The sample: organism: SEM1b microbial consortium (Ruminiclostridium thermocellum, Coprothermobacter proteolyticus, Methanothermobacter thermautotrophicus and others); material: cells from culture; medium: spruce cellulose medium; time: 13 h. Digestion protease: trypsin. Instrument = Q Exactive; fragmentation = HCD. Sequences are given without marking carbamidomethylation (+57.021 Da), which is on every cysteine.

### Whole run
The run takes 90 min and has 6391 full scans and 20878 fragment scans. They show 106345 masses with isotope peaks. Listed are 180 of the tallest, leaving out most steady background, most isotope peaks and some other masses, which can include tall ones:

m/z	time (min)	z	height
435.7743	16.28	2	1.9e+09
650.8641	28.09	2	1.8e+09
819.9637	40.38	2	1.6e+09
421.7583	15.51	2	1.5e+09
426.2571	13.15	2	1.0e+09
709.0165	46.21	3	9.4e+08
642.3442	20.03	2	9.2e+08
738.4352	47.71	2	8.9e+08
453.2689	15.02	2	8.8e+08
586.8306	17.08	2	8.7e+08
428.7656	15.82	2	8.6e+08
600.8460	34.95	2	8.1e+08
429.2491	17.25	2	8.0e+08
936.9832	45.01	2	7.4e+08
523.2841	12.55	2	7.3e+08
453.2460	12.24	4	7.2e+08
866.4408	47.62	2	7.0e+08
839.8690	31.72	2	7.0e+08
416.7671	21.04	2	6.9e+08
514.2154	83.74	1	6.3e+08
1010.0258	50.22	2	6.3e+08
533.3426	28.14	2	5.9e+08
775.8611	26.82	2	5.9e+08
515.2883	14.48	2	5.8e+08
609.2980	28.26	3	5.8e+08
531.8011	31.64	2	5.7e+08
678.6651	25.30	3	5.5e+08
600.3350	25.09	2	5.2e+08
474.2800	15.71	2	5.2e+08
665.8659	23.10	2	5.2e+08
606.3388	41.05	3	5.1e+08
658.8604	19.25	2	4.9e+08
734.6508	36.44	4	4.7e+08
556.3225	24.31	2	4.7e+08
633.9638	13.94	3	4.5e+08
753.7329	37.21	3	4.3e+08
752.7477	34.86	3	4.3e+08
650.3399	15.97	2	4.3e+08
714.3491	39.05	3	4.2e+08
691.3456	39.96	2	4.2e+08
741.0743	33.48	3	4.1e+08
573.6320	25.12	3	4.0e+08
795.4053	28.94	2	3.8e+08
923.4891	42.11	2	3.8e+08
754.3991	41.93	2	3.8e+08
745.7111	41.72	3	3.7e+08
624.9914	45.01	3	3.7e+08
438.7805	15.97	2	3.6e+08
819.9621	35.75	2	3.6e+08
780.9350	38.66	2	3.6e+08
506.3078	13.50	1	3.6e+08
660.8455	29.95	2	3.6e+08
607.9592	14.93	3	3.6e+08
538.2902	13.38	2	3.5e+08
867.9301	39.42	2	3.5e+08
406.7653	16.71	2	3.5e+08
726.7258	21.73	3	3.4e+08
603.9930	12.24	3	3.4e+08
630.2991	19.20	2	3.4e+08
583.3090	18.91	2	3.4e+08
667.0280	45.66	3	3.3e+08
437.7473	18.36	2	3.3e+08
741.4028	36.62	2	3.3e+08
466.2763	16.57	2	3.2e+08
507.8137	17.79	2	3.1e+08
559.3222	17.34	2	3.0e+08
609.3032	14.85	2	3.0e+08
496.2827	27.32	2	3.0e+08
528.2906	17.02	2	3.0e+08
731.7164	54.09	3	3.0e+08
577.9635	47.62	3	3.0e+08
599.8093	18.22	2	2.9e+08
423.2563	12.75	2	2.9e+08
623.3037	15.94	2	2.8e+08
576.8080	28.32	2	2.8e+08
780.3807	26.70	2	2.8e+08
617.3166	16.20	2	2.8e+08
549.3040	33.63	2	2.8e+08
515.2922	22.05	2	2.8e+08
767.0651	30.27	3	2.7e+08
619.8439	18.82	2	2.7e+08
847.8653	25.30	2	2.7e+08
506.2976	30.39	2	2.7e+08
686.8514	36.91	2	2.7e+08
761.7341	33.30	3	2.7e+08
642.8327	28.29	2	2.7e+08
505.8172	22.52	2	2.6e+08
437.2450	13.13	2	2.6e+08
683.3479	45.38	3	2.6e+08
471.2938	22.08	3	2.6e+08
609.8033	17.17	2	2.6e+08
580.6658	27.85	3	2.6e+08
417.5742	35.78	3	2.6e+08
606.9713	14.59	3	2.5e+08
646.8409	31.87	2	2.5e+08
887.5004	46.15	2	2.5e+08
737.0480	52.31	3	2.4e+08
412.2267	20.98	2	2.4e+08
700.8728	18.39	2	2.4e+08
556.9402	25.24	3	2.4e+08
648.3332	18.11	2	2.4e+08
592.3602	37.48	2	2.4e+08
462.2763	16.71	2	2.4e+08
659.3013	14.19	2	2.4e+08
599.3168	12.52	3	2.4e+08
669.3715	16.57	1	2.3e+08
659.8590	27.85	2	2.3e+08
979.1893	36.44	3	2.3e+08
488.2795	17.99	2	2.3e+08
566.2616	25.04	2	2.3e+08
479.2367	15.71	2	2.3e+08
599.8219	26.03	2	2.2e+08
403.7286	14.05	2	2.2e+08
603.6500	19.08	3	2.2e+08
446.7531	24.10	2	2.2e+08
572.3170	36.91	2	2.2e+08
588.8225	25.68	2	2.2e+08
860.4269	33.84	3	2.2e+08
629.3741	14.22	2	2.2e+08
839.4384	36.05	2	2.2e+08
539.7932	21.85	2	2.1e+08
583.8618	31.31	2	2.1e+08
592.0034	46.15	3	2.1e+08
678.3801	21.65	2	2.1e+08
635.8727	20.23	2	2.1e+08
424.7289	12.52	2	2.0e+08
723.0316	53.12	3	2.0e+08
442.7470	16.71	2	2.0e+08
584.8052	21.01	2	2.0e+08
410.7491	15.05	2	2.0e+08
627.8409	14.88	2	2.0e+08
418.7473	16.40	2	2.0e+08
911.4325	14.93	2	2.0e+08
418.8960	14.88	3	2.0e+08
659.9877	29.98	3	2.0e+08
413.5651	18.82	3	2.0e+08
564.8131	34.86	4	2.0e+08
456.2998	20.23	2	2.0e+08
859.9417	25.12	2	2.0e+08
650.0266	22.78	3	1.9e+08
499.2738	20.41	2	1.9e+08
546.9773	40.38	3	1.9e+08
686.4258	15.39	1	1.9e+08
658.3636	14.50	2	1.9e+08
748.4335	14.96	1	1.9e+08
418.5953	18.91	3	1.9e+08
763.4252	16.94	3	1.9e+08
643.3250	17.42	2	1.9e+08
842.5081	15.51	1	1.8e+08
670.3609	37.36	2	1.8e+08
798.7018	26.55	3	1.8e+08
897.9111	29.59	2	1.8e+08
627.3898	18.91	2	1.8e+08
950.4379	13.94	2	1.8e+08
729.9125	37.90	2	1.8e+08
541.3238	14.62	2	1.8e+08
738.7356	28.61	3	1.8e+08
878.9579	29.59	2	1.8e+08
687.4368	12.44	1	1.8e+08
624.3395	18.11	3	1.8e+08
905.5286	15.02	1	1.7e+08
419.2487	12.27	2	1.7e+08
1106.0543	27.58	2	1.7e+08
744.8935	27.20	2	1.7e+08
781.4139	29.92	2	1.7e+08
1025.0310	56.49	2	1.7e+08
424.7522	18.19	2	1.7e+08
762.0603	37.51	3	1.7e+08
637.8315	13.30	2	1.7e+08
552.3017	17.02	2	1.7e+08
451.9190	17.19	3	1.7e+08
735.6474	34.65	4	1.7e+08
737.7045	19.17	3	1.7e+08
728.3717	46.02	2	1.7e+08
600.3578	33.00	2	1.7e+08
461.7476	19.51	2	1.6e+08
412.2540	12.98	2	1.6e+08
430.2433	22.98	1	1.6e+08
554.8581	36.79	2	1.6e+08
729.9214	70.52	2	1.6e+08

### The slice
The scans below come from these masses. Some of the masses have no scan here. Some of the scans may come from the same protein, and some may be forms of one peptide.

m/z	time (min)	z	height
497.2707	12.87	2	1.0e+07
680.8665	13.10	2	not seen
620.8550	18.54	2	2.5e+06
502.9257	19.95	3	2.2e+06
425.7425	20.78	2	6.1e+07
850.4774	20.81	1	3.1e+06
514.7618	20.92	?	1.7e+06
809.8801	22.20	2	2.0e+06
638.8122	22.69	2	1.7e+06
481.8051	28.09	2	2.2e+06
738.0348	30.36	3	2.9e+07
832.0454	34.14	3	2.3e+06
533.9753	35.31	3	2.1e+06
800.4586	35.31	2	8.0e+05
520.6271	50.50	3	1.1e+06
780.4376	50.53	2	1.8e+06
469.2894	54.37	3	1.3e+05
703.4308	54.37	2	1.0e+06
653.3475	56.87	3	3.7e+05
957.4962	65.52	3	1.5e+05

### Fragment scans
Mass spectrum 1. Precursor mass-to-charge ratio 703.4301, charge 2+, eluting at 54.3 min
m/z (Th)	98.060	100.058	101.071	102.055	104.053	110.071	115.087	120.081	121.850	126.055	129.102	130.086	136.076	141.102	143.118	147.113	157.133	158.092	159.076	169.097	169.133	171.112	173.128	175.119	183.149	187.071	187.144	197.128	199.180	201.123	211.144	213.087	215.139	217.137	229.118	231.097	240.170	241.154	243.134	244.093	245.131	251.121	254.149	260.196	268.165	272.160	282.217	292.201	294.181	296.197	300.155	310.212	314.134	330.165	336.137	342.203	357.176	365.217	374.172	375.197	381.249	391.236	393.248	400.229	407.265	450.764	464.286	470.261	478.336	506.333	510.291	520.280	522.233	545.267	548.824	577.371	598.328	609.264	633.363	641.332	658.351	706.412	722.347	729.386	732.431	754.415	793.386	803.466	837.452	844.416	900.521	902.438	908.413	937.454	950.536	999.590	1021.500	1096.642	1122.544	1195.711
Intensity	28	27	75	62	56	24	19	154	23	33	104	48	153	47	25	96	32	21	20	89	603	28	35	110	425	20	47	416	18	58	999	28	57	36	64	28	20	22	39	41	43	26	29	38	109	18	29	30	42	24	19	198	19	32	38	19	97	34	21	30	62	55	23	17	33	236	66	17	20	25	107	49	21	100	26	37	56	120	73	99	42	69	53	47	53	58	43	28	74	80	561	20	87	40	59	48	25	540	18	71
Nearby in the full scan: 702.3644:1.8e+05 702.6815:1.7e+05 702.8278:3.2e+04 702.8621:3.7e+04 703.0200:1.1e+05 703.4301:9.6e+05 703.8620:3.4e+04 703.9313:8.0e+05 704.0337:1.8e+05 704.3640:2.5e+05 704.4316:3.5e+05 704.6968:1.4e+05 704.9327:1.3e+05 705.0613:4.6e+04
Call: LPVPVPAVLEMLK
Assignment confidence: confident
Annotation: b2 211.14; PV-CO internal 169.13; y8 900.52; y10 1096.64; a2 183.15; PV internal 197.13; y8^2+ 450.76; b3 310.21; VPA internal 268.17; PAVLE internal 510.29; y1-H2O 129.10; PAVLEM internal 641.33; y1 147.11; PA internal 169.10; y5 633.36; y11 1195.71; PVPAV internal 464.29; immonium E 102.06; PAVL internal 381.25; LE-CO internal 215.14; immonium M 104.05; y3 391.24; y6 732.43; y4 520.28; y9 999.59; y1-NH3 130.09; PA-CO internal 141.10; ML internal 245.13; PVP internal 294.18; LE internal 243.13; y2 260.20; PVPAVL internal 577.37; ML-CO internal 217.14; PVPA internal 365.22; b4 407.27; b3-H2O 292.20; a3 282.22; AV internal 171.11; y7 803.47; y10^2+ 548.82; AV-CO internal 143.12; b5 506.33; VPV internal 296.20; PVPV internal 393.25; LEM internal 374.17; a5 478.34; VLE internal 342.20

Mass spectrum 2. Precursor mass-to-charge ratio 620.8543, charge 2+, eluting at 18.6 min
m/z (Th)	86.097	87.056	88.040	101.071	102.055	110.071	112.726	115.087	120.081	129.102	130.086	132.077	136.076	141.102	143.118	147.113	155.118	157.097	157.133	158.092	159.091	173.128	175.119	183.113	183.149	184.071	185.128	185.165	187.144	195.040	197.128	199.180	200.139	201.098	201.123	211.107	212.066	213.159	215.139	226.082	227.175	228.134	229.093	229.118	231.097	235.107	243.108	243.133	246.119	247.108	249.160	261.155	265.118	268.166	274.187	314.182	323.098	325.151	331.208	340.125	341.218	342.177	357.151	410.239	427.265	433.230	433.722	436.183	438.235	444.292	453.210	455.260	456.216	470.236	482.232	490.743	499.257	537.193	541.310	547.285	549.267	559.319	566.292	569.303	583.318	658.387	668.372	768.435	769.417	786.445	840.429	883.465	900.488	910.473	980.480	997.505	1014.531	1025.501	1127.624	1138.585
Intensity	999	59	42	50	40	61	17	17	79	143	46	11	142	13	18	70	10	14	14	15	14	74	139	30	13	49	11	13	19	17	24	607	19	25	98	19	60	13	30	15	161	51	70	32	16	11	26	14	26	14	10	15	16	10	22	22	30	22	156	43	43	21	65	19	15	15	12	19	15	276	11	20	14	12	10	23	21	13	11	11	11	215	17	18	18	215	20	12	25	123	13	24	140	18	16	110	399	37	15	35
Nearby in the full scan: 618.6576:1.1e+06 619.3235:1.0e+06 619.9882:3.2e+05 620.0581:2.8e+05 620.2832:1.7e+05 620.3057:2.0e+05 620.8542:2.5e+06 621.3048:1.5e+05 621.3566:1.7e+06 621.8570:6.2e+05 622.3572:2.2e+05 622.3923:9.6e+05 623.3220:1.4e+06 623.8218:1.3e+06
Call: LINNQVDIGVR
Assignment confidence: confident
Annotation: immonium L/I 86.10; a2 199.18; y9 1014.53; y4 444.29; y5 559.32; y6 658.39; b2 227.18; y3 331.21; GV-CO internal 129.10; y8 900.49; y1 175.12; y7 786.45; y9-NH3 997.51; DI-CO internal 201.12; NN internal 229.09; NNQ internal 357.15; immonium N 87.06; IN internal 228.13; immonium Q 101.07; b3 341.22; immonium D 88.04; DI internal 229.12; NQ internal 243.11; y7-NH3 769.42; NN-CO internal 201.10; y8-NH3 883.47; y2 274.19; y3-NH3 314.18; y9-NH3^2+ 499.26; INN internal 342.18; b4 455.26; IN-CO internal 200.14; b5 583.32; b5-NH3 566.29; y1-NH3 158.09; y10 1127.62; y4-NH3 427.27; b4-NH3 438.24; NNQV internal 456.22; GV internal 157.10; y7-H2O 768.44; INNQ internal 470.24; y5-H2O 541.31

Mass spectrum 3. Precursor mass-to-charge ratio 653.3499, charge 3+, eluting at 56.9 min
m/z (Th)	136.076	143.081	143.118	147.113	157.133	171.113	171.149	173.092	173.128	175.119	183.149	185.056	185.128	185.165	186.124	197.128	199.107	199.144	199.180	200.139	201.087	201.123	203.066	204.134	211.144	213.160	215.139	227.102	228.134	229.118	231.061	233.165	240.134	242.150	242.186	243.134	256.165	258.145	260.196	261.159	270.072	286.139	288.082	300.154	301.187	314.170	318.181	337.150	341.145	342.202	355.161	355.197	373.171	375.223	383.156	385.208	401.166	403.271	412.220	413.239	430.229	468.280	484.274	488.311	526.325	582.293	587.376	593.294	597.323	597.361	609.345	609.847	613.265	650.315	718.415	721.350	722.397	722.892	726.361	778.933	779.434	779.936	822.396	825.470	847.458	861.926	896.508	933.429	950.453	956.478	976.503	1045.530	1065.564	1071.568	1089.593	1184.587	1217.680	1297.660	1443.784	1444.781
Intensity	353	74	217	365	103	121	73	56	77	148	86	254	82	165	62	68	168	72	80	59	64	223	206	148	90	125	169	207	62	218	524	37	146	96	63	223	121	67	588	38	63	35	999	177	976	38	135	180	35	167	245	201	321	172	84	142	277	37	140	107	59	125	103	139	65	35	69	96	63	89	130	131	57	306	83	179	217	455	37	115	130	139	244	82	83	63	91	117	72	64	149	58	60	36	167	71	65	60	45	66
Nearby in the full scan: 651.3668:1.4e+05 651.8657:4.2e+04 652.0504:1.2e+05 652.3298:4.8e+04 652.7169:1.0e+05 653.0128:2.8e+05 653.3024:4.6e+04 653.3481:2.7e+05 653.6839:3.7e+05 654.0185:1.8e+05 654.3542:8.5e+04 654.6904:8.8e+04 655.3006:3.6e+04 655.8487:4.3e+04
Call: unidentified

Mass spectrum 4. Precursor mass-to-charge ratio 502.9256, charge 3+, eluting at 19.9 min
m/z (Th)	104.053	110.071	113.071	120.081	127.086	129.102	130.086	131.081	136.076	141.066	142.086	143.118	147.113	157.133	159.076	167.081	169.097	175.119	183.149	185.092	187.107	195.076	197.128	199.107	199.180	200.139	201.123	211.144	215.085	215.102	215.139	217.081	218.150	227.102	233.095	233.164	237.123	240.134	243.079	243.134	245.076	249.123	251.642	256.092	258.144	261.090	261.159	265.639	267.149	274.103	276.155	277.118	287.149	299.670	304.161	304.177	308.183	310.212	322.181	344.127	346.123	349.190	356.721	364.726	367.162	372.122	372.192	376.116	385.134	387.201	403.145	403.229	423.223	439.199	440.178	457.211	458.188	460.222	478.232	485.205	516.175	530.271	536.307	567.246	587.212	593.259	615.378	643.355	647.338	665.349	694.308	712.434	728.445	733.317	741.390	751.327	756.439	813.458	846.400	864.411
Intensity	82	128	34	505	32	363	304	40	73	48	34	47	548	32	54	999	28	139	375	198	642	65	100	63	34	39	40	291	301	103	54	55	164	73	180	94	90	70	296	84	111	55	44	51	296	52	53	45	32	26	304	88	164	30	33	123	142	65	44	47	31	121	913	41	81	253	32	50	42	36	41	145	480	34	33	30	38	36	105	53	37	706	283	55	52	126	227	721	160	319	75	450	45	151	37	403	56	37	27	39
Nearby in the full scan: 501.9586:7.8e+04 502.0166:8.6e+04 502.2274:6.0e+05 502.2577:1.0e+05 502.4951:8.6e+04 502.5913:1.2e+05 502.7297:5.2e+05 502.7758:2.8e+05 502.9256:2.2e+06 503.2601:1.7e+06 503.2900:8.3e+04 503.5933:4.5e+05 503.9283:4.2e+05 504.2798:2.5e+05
Call: none found

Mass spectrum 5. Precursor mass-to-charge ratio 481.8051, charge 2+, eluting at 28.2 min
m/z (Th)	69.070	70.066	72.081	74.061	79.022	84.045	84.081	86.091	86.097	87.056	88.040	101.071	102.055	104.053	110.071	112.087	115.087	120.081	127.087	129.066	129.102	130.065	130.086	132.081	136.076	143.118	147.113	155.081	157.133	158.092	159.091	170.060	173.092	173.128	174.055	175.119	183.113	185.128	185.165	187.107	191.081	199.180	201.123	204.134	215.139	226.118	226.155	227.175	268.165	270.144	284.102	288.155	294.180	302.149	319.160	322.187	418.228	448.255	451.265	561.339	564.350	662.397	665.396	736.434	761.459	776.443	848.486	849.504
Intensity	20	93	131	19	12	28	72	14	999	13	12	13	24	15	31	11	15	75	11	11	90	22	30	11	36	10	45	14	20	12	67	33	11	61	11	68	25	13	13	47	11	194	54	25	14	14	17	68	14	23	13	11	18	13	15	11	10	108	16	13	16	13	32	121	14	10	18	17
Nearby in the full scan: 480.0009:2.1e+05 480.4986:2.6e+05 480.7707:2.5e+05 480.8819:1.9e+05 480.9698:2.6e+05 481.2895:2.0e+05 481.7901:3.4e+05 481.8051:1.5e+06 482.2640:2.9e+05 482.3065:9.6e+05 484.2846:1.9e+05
Call: LLATLYLR
Assignment confidence: confident
Annotation: immonium L/I 86.10; a2 199.18; y6 736.43; b2 227.18; y1 175.12; immonium Y 136.08; y5 665.40; LA-CO internal 157.13; immonium T 74.06; y4 564.35; y3 451.27; AT-H2O internal 155.08; TL internal 215.14; LA internal 185.13; y1-NH3 158.09; AT internal 173.09; immonium R-NH3 112.09

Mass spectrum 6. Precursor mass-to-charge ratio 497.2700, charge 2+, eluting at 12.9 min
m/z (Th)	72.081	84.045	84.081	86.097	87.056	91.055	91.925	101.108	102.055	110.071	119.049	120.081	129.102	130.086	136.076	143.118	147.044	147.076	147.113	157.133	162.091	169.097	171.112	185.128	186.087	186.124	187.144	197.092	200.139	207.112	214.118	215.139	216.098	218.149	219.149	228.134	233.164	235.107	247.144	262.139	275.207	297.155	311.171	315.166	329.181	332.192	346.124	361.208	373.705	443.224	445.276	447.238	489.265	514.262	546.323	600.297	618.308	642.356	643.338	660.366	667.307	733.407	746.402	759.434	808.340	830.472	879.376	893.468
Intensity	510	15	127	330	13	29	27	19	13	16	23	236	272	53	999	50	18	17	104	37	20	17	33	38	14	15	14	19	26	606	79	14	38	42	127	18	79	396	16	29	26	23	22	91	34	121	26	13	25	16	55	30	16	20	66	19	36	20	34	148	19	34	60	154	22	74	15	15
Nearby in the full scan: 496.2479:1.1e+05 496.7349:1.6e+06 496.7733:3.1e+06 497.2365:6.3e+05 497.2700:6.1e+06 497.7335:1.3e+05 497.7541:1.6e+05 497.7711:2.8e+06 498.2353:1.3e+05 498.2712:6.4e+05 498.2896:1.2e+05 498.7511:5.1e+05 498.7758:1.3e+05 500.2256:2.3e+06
Call: not identified
Some peaks fit a peptide that may have been co-isolated: VFKEQVDK/2 at m/z 496.77, with y1 147.11; b2 247.14; y2 262.14; y3 361.21; y4 489.27; y5 618.31; y6 746.40; y7 893.47

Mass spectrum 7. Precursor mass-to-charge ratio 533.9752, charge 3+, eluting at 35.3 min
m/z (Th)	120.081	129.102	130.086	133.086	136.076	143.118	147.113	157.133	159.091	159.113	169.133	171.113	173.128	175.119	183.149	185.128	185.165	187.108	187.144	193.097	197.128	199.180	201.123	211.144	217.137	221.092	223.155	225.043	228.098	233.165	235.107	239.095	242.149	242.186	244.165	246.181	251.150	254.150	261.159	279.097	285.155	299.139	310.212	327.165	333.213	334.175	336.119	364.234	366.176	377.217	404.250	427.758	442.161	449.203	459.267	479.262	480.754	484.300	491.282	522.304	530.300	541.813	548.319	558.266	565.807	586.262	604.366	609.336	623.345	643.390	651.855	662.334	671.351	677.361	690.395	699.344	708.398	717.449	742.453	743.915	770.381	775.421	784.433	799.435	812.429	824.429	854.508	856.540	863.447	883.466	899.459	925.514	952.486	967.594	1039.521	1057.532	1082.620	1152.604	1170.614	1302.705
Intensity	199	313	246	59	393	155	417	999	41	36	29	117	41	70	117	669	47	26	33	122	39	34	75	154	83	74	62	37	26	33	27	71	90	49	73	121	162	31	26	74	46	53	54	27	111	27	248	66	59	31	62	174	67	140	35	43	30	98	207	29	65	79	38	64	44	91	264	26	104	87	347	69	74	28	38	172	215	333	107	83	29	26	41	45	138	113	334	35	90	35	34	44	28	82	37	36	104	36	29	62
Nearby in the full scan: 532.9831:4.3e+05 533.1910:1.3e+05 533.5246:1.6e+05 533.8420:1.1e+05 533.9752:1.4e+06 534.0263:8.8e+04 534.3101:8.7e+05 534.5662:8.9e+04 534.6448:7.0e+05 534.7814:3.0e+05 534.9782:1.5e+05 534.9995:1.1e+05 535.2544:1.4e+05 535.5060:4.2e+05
Call: LALGYDLHLLSASVK
Assignment confidence: confident
Annotation: a2 157.13; b2 185.13; y1 147.11; immonium Y 136.08; y12^2+ 651.86; y8 854.51; y7 717.45; y1-H2O 129.10; y6 604.37; GYD internal 336.12; y1-NH3 130.09; y13^2+ 708.40; y5 491.28; y8^2+ 427.76; LH internal 251.15; LG-CO internal 143.12; LGYD internal 449.20; GY-CO internal 193.10; y2 246.18; LG internal 171.11; y3 333.21; y11^2+ 623.35; y10 1082.62; y9^2+ 484.30; ALG internal 242.15; y14^2+ 743.92; y9 967.59; y10^2+ 541.81; LS internal 201.12; GY internal 221.09; YD internal 279.10; LHL internal 364.23; LH-CO internal 223.16; y4 404.25; y12 1302.71; DLH internal 366.18; DLHL internal 479.26; LS-CO internal 173.13; SV-CO internal 159.11; b8 883.47; LGY internal 334.18; SV internal 187.11

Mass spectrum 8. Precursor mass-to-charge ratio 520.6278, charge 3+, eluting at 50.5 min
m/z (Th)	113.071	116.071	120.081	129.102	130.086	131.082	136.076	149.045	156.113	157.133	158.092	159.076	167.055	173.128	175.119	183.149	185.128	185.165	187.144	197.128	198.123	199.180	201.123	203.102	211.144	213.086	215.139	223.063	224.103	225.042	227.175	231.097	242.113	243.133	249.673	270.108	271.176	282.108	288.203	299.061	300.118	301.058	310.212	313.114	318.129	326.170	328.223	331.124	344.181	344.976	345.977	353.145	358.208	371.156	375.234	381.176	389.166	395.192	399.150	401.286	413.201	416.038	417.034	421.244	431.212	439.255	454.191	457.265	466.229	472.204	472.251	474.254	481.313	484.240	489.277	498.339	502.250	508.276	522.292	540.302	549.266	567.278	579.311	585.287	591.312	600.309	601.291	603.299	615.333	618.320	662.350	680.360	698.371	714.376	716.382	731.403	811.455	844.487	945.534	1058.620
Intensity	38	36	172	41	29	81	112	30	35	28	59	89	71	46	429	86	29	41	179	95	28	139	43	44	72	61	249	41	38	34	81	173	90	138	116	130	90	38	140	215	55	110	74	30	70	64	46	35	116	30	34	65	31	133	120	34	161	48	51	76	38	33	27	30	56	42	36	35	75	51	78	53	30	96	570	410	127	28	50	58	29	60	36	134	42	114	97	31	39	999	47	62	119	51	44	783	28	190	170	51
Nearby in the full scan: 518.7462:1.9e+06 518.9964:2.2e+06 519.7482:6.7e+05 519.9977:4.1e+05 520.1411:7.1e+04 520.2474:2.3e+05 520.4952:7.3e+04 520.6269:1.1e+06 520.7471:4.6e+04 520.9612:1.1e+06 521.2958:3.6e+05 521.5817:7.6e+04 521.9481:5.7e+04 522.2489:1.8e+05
Call: ASTEIITIIENSIR
Assignment confidence: confident
Annotation: y5 618.32; y6 731.40; y4 489.28; y1 175.12; IT internal 215.14; y7 844.49; IT-CO internal 187.14; TE internal 231.10; y8 945.53; b4 389.17; y2 288.20; II-CO internal 199.18; EI internal 243.13; b4-H2O 371.16; b5 502.25; y3 375.23; b7-H2O 698.37; TEI internal 344.18; y5-H2O 600.31; y5-NH3 601.29; b5-H2O 484.24; IT-H2O internal 197.13; b3-H2O 242.11; y2-NH3 271.18; b2 159.08; a2 131.08; II internal 227.18; y4-NH3 472.25; IIT-H2O internal 310.21; STE internal 318.13; TEI-H2O internal 326.17; TE-H2O internal 213.09; y1-NH3 158.09; STEI internal 431.21; STE-H2O internal 300.12; a5 474.25; y6-NH3 714.38; y9 1058.62; IIT internal 328.22; SI-CO internal 173.13; b7 716.38; TE-CO internal 203.10; SI internal 201.12; b6 615.33; ENS internal 331.12; TEII internal 457.27; y3-NH3 358.21; ENS-H2O internal 313.11; b8-H2O 811.46

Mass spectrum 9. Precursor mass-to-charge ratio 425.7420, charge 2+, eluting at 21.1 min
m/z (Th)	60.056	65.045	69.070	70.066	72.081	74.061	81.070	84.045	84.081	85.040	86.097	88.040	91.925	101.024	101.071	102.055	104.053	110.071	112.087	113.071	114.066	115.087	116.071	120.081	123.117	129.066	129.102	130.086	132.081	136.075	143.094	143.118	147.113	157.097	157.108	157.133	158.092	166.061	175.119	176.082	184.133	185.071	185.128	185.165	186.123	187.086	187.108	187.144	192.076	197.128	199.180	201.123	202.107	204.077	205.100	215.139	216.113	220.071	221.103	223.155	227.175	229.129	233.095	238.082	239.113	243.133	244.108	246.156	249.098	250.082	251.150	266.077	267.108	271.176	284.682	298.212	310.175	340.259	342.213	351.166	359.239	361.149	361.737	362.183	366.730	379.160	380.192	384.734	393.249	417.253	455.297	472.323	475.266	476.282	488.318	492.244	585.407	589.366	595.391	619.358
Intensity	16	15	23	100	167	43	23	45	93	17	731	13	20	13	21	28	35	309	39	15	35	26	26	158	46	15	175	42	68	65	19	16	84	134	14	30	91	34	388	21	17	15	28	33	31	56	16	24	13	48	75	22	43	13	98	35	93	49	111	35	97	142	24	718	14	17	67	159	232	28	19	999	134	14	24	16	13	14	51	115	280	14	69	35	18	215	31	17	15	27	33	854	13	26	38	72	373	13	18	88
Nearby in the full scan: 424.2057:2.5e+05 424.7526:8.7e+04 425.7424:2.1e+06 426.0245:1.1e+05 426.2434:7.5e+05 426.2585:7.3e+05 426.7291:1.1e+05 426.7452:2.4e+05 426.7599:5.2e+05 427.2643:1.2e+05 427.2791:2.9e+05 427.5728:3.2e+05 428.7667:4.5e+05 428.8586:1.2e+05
Call: SYAGLIAR
Assignment confidence: probable
Annotation: y4 472.32; immonium L/I 86.10; y1 175.12; y3 359.24; b4 379.16; y2 246.16; y2-NH3 229.13; a4 351.17; y1-NH3 158.09; b5 492.24; immonium Y 136.08; y3-NH3 342.21; immonium R-NH3 112.09; y4-NH3 455.30; LIA internal 298.21; y1-H2O 157.11; b4-H2O 361.15

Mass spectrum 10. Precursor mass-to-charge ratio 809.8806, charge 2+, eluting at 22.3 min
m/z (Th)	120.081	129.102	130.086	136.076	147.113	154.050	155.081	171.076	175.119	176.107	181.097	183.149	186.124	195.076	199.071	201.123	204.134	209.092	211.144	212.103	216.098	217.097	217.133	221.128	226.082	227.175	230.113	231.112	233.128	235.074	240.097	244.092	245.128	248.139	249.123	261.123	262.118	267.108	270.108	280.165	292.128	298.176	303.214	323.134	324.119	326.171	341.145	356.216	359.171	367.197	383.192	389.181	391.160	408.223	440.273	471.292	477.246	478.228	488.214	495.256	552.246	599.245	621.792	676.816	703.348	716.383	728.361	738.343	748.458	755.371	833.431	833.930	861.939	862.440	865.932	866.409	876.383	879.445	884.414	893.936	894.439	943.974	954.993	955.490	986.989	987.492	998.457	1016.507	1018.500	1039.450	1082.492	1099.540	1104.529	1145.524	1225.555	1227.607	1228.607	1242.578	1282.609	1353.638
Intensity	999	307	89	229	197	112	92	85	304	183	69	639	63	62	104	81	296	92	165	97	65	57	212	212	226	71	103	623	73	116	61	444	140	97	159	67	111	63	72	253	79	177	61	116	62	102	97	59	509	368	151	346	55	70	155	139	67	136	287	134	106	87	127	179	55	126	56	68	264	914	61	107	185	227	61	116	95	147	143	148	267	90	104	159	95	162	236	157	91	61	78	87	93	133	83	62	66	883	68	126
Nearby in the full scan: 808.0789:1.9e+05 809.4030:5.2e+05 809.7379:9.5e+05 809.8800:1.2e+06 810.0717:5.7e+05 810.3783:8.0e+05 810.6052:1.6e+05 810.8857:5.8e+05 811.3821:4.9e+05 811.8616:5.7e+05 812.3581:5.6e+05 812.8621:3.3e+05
Call: FTQPFNEPYQYGK
Assignment confidence: confident
Annotation: immonium F 120.08; y6 755.37; y10 1242.58; b2-H2O 231.11; b3-H2O 359.17; y3 367.20; PYQ internal 389.18; y1-H2O 129.10; y2 204.13; PFNE internal 488.21; y8 998.46; immonium Y 136.08; PF-CO internal 217.13; a2 221.13; y1 147.11; y11-H2O^2+ 676.82; b2 249.12; y7 884.41; PF internal 245.13; y4-NH3 478.23; y4 495.26; y9 1145.52; y10^2+ 621.79; y7-H2O 866.41; FN internal 262.12; PYQY internal 552.25; TQ internal 230.11; TQ-H2O internal 212.10; y1-NH3 130.09; y10-NH3 1225.56; YQ internal 292.13; PY-CO internal 233.13; y6-NH3 738.34; y4-H2O 477.25; PY internal 261.12; y2-H2O 186.12; FNE internal 391.16
Looks chimeric with: ENPISVGPLDLQM[Oxidation]HYFEHKR/3 at m/z 809.40, with y1 175.12; b2 244.09; y2 303.21; b3 341.15; y3 440.27; y5 716.38; y6 879.45; y7 1016.51

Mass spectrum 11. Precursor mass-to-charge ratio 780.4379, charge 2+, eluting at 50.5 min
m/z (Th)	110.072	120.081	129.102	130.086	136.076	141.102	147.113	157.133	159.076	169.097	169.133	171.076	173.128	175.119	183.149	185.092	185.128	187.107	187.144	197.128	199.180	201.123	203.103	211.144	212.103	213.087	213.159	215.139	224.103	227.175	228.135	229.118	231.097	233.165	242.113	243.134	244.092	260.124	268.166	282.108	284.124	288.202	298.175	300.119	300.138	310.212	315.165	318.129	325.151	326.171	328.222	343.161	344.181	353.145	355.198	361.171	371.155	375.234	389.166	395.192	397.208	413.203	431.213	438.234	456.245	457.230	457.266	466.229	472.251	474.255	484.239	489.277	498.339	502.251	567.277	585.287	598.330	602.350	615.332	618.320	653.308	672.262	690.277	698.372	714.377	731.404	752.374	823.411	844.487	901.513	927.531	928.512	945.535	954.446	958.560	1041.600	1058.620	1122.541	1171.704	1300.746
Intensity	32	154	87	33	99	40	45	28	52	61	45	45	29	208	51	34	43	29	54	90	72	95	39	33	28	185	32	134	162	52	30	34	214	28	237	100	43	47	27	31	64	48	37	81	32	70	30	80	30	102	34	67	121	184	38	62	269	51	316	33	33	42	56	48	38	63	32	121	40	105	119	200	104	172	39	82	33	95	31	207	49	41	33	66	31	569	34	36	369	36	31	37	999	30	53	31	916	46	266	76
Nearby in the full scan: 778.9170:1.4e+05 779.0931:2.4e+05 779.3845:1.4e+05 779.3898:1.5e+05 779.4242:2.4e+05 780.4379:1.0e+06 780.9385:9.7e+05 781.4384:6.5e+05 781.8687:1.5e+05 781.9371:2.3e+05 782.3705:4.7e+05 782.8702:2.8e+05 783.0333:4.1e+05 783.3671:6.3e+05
Same neutral mass as scan 8, in a different charge state and at about the same time. Recurring here: that scan's y2, y3, y4, y5, y6, y7, y8 and y9.
Call: ASTEIITIIENSIR
Assignment confidence: confident
Annotation: y8 945.54; y9 1058.62; y6 731.40; y7 844.49; b4 389.17; b4-H2O 371.16; y10 1171.70; b3-H2O 242.11; TE internal 231.10; y1 175.12; y5 618.32; y4 489.28; TE-H2O internal 213.09; b5 502.25; IT internal 215.14; TEI internal 344.18; b5-H2O 484.24; a5 474.26; TEI-H2O internal 326.17; EI internal 243.13; SI internal 201.12; IT-H2O internal 197.13; STE-H2O internal 300.12; STE internal 318.13; y11 1300.75; II-CO internal 199.18; IIT-H2O internal 310.21; b7-H2O 698.37; a4 361.17; STEI internal 431.21; IT-CO internal 187.14; b2 159.08; II internal 227.18; y3 375.23; y2 288.20; b3 260.12; EN internal 244.09; y4-NH3 472.25; TE-CO internal 203.10; y8-NH3 928.51; IIT internal 328.22; TEII internal 457.27; y6-NH3 714.38; y9-NH3 1041.60; y8-H2O 927.53; b6 615.33; NSI internal 315.17; SI-CO internal 173.13

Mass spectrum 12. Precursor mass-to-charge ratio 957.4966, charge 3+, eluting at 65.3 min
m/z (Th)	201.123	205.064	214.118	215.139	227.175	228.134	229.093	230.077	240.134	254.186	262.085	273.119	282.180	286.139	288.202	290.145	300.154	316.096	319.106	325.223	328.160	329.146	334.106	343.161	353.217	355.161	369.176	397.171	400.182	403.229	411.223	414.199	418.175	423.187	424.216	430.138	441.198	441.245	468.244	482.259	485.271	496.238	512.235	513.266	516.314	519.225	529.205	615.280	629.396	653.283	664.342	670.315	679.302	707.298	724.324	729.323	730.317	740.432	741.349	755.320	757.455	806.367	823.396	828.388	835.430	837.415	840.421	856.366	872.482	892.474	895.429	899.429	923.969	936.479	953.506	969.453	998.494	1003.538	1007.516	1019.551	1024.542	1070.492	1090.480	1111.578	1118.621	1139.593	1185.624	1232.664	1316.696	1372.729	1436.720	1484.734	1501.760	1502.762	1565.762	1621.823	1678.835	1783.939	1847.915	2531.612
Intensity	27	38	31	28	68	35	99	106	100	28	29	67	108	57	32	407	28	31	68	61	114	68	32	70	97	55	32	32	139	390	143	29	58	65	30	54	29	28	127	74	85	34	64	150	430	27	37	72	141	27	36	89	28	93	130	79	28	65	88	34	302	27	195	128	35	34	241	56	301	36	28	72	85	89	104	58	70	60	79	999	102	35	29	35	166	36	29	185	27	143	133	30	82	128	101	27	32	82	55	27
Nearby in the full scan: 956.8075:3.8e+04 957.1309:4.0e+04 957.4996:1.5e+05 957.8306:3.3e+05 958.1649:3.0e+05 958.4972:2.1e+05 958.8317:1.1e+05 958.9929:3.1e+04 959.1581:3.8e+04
Call: none found

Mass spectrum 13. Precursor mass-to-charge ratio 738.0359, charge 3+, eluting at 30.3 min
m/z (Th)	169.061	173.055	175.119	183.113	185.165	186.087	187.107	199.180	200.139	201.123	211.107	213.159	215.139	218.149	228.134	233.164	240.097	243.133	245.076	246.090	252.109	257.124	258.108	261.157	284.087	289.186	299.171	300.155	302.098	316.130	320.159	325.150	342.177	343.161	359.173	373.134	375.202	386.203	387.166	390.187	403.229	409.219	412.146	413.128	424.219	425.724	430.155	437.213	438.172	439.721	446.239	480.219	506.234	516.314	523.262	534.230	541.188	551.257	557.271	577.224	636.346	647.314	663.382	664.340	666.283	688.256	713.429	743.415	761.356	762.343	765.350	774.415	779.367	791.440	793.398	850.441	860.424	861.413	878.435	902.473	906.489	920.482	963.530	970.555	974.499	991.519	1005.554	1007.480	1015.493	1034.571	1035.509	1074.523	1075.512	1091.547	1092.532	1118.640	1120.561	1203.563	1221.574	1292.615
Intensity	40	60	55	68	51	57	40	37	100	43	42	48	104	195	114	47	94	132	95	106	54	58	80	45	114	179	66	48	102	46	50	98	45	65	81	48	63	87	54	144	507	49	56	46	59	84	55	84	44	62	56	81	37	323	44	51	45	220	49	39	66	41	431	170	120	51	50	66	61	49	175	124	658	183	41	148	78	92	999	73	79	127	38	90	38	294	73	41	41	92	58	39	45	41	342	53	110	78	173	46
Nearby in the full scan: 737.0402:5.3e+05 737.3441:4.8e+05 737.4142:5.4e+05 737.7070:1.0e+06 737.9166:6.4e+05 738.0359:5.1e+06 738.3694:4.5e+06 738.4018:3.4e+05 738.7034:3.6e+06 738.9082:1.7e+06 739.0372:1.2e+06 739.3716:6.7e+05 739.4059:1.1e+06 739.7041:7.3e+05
Call: unidentified
Some peaks fit a peptide that may have been co-isolated: LGEHNIDVLEGNEQFINAAK/3 at m/z 737.71, with y2 218.15; y3 289.19; b3 300.16; y4 403.23; b4 437.21; y5 516.31; b5 551.26; y6 663.38; b6 664.34; b7 779.37; y7 791.44; b8 878.44; y8 920.48; b9 991.52; y10 1091.55; b10 1120.56

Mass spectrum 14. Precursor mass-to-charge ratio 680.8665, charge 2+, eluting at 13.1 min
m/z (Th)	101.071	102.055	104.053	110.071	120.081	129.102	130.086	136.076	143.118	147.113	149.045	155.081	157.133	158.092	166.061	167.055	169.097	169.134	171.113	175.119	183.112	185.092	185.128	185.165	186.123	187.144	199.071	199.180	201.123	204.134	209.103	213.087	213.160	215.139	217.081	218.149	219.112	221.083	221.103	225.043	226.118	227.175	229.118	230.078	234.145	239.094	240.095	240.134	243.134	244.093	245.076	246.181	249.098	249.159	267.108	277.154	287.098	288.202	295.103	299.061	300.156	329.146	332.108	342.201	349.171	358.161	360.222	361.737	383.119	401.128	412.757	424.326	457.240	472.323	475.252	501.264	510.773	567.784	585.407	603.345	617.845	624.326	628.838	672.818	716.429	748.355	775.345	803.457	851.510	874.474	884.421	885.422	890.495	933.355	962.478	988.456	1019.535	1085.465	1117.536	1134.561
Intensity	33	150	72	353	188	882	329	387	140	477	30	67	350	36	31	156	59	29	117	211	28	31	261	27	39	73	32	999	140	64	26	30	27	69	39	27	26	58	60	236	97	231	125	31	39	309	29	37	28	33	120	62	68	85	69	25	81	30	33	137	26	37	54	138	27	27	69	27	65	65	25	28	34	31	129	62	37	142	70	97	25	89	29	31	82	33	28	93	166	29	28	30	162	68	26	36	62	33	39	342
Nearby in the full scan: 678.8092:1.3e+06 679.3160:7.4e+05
Call: IIDESSLKDNVK
Assignment confidence: confident
Annotation: a2 199.18; y1-H2O 129.10; y1 147.11; y10 1134.56; y1-NH3 130.09; b2 227.18; y8 890.50; immonium E 102.06; y10^2+ 567.78; b3 342.20; y4 475.25; y5 603.35; y7 803.46; y11^2+ 624.33; y6 716.43; y3 360.22; y2 246.18; b9^2+ 501.26; y9 1019.54; DES internal 332.11; y10-NH3 1117.54; DNV internal 329.15; y4-H2O 457.24; IDE internal 358.16

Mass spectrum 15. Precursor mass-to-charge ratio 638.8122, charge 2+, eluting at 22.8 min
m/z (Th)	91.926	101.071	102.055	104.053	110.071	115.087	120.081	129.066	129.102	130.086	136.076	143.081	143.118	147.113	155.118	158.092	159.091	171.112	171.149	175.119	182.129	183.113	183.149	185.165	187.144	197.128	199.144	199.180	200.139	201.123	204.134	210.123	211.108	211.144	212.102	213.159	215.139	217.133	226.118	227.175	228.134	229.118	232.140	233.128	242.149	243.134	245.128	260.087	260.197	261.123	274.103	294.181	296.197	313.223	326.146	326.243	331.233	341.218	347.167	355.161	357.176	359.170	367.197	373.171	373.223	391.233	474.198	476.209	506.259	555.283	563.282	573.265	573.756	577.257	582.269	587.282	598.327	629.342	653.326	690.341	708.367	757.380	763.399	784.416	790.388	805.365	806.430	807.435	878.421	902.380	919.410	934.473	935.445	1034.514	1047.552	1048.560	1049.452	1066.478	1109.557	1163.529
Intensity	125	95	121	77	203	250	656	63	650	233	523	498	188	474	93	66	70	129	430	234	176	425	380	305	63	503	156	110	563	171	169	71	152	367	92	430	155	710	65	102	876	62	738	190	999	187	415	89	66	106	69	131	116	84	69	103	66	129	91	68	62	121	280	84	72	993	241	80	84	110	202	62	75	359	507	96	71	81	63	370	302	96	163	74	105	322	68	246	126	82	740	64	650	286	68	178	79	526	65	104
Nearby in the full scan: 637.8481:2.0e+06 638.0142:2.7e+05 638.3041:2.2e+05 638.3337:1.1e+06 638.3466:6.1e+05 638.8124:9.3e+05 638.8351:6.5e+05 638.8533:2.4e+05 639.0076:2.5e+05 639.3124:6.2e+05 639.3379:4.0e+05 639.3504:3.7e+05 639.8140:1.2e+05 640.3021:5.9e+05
Call: LPFNDITEDGR
Assignment confidence: confident
Annotation: y8 919.41; y2 232.14; immonium F 120.08; y9 1066.48; y10^2+ 582.27; a2 183.15; y6 690.34; b2 211.14; y5 577.26; y7 805.37; PFND internal 474.20; y1 175.12; PFN internal 359.17; immonium E 102.06; y10 1163.53; b5 587.28; y3 347.17; y8-NH3 902.38; y4 476.21; y9-NH3 1049.45; y10-NH3^2+ 573.76; y1-NH3 158.09; y10-H2O^2+ 573.27
Looks chimeric with: AAVVGDTVGDPFK/2 at m/z 638.33, with b2 143.08; y1 147.11; b3 242.15; y2 294.18; b4 341.22; y3 391.23; y4 506.26; y5 563.28; y7 763.40; y8 878.42; y9 935.45; y10 1034.51

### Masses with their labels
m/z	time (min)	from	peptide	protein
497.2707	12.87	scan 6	unknown	-
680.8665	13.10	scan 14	IIDESSLKDNVK	larC
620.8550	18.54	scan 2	LINNQVDIGVR	FAD dependent pyridine nucleotide-disulfide oxidoreductase family protein (L7VRY4)
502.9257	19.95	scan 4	unknown	-
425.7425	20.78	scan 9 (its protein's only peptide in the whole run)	SYAGLIAR	smc (rests on one peptide)
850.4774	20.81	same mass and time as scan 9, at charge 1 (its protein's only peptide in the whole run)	SYAGLIAR	smc (rests on one peptide)
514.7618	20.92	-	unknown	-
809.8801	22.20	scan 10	FTQPFNEPYQYGK	FAD dependent pyridine nucleotide-disulfide oxidoreductase family protein (L7VRY4)
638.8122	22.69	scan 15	LPFNDITEDGR	SGNH hydrolase-type esterase domain-containing protein (A3DF67)
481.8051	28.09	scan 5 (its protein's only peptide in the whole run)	LLATLYLR	Uncharacterized protein (B5Y9U3) (rests on one peptide)
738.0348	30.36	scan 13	unknown	-
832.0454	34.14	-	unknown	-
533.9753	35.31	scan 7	LALGYDLHLLSASVK	FAD dependent pyridine nucleotide-disulfide oxidoreductase family protein (L7VRY4)
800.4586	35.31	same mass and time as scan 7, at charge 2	LALGYDLHLLSASVK	FAD dependent pyridine nucleotide-disulfide oxidoreductase family protein (L7VRY4)
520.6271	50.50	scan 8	ASTEIITIIENSIR	SGNH hydrolase-type esterase domain-containing protein (A3DF67)
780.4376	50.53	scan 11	ASTEIITIIENSIR	SGNH hydrolase-type esterase domain-containing protein (A3DF67)
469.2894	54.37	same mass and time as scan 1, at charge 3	LPVPVPAVLEMLK	larC
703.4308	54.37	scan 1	LPVPVPAVLEMLK	larC
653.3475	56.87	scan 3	unknown	-
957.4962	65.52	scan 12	unknown	-

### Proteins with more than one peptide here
- Scans 1 and 14: 2 peptides of Pyridinium-3,5-bisthiocarboxylic acid mononucleotide nickel insertion protein (larC, A3DCC8, Acetivibrio thermocellus). These scans cover residues 88-99 and 172-184 of its 407 residues.
- Scans 2, 7 and 10: 3 peptides of FAD dependent pyridine nucleotide-disulfide oxidoreductase family protein (Cst_c24490, L7VRY4, Thermoclostridium stercorarium). These scans cover residues 133-147, 225-235 and 313-325 of its 464 residues.
- Scans 8, 11 and 15: 2 peptides of SGNH hydrolase-type esterase domain-containing protein (Cthe_1364, A3DF67, Acetivibrio thermocellus). These scans cover residues 173-186 and 217-227 of its 392 residues.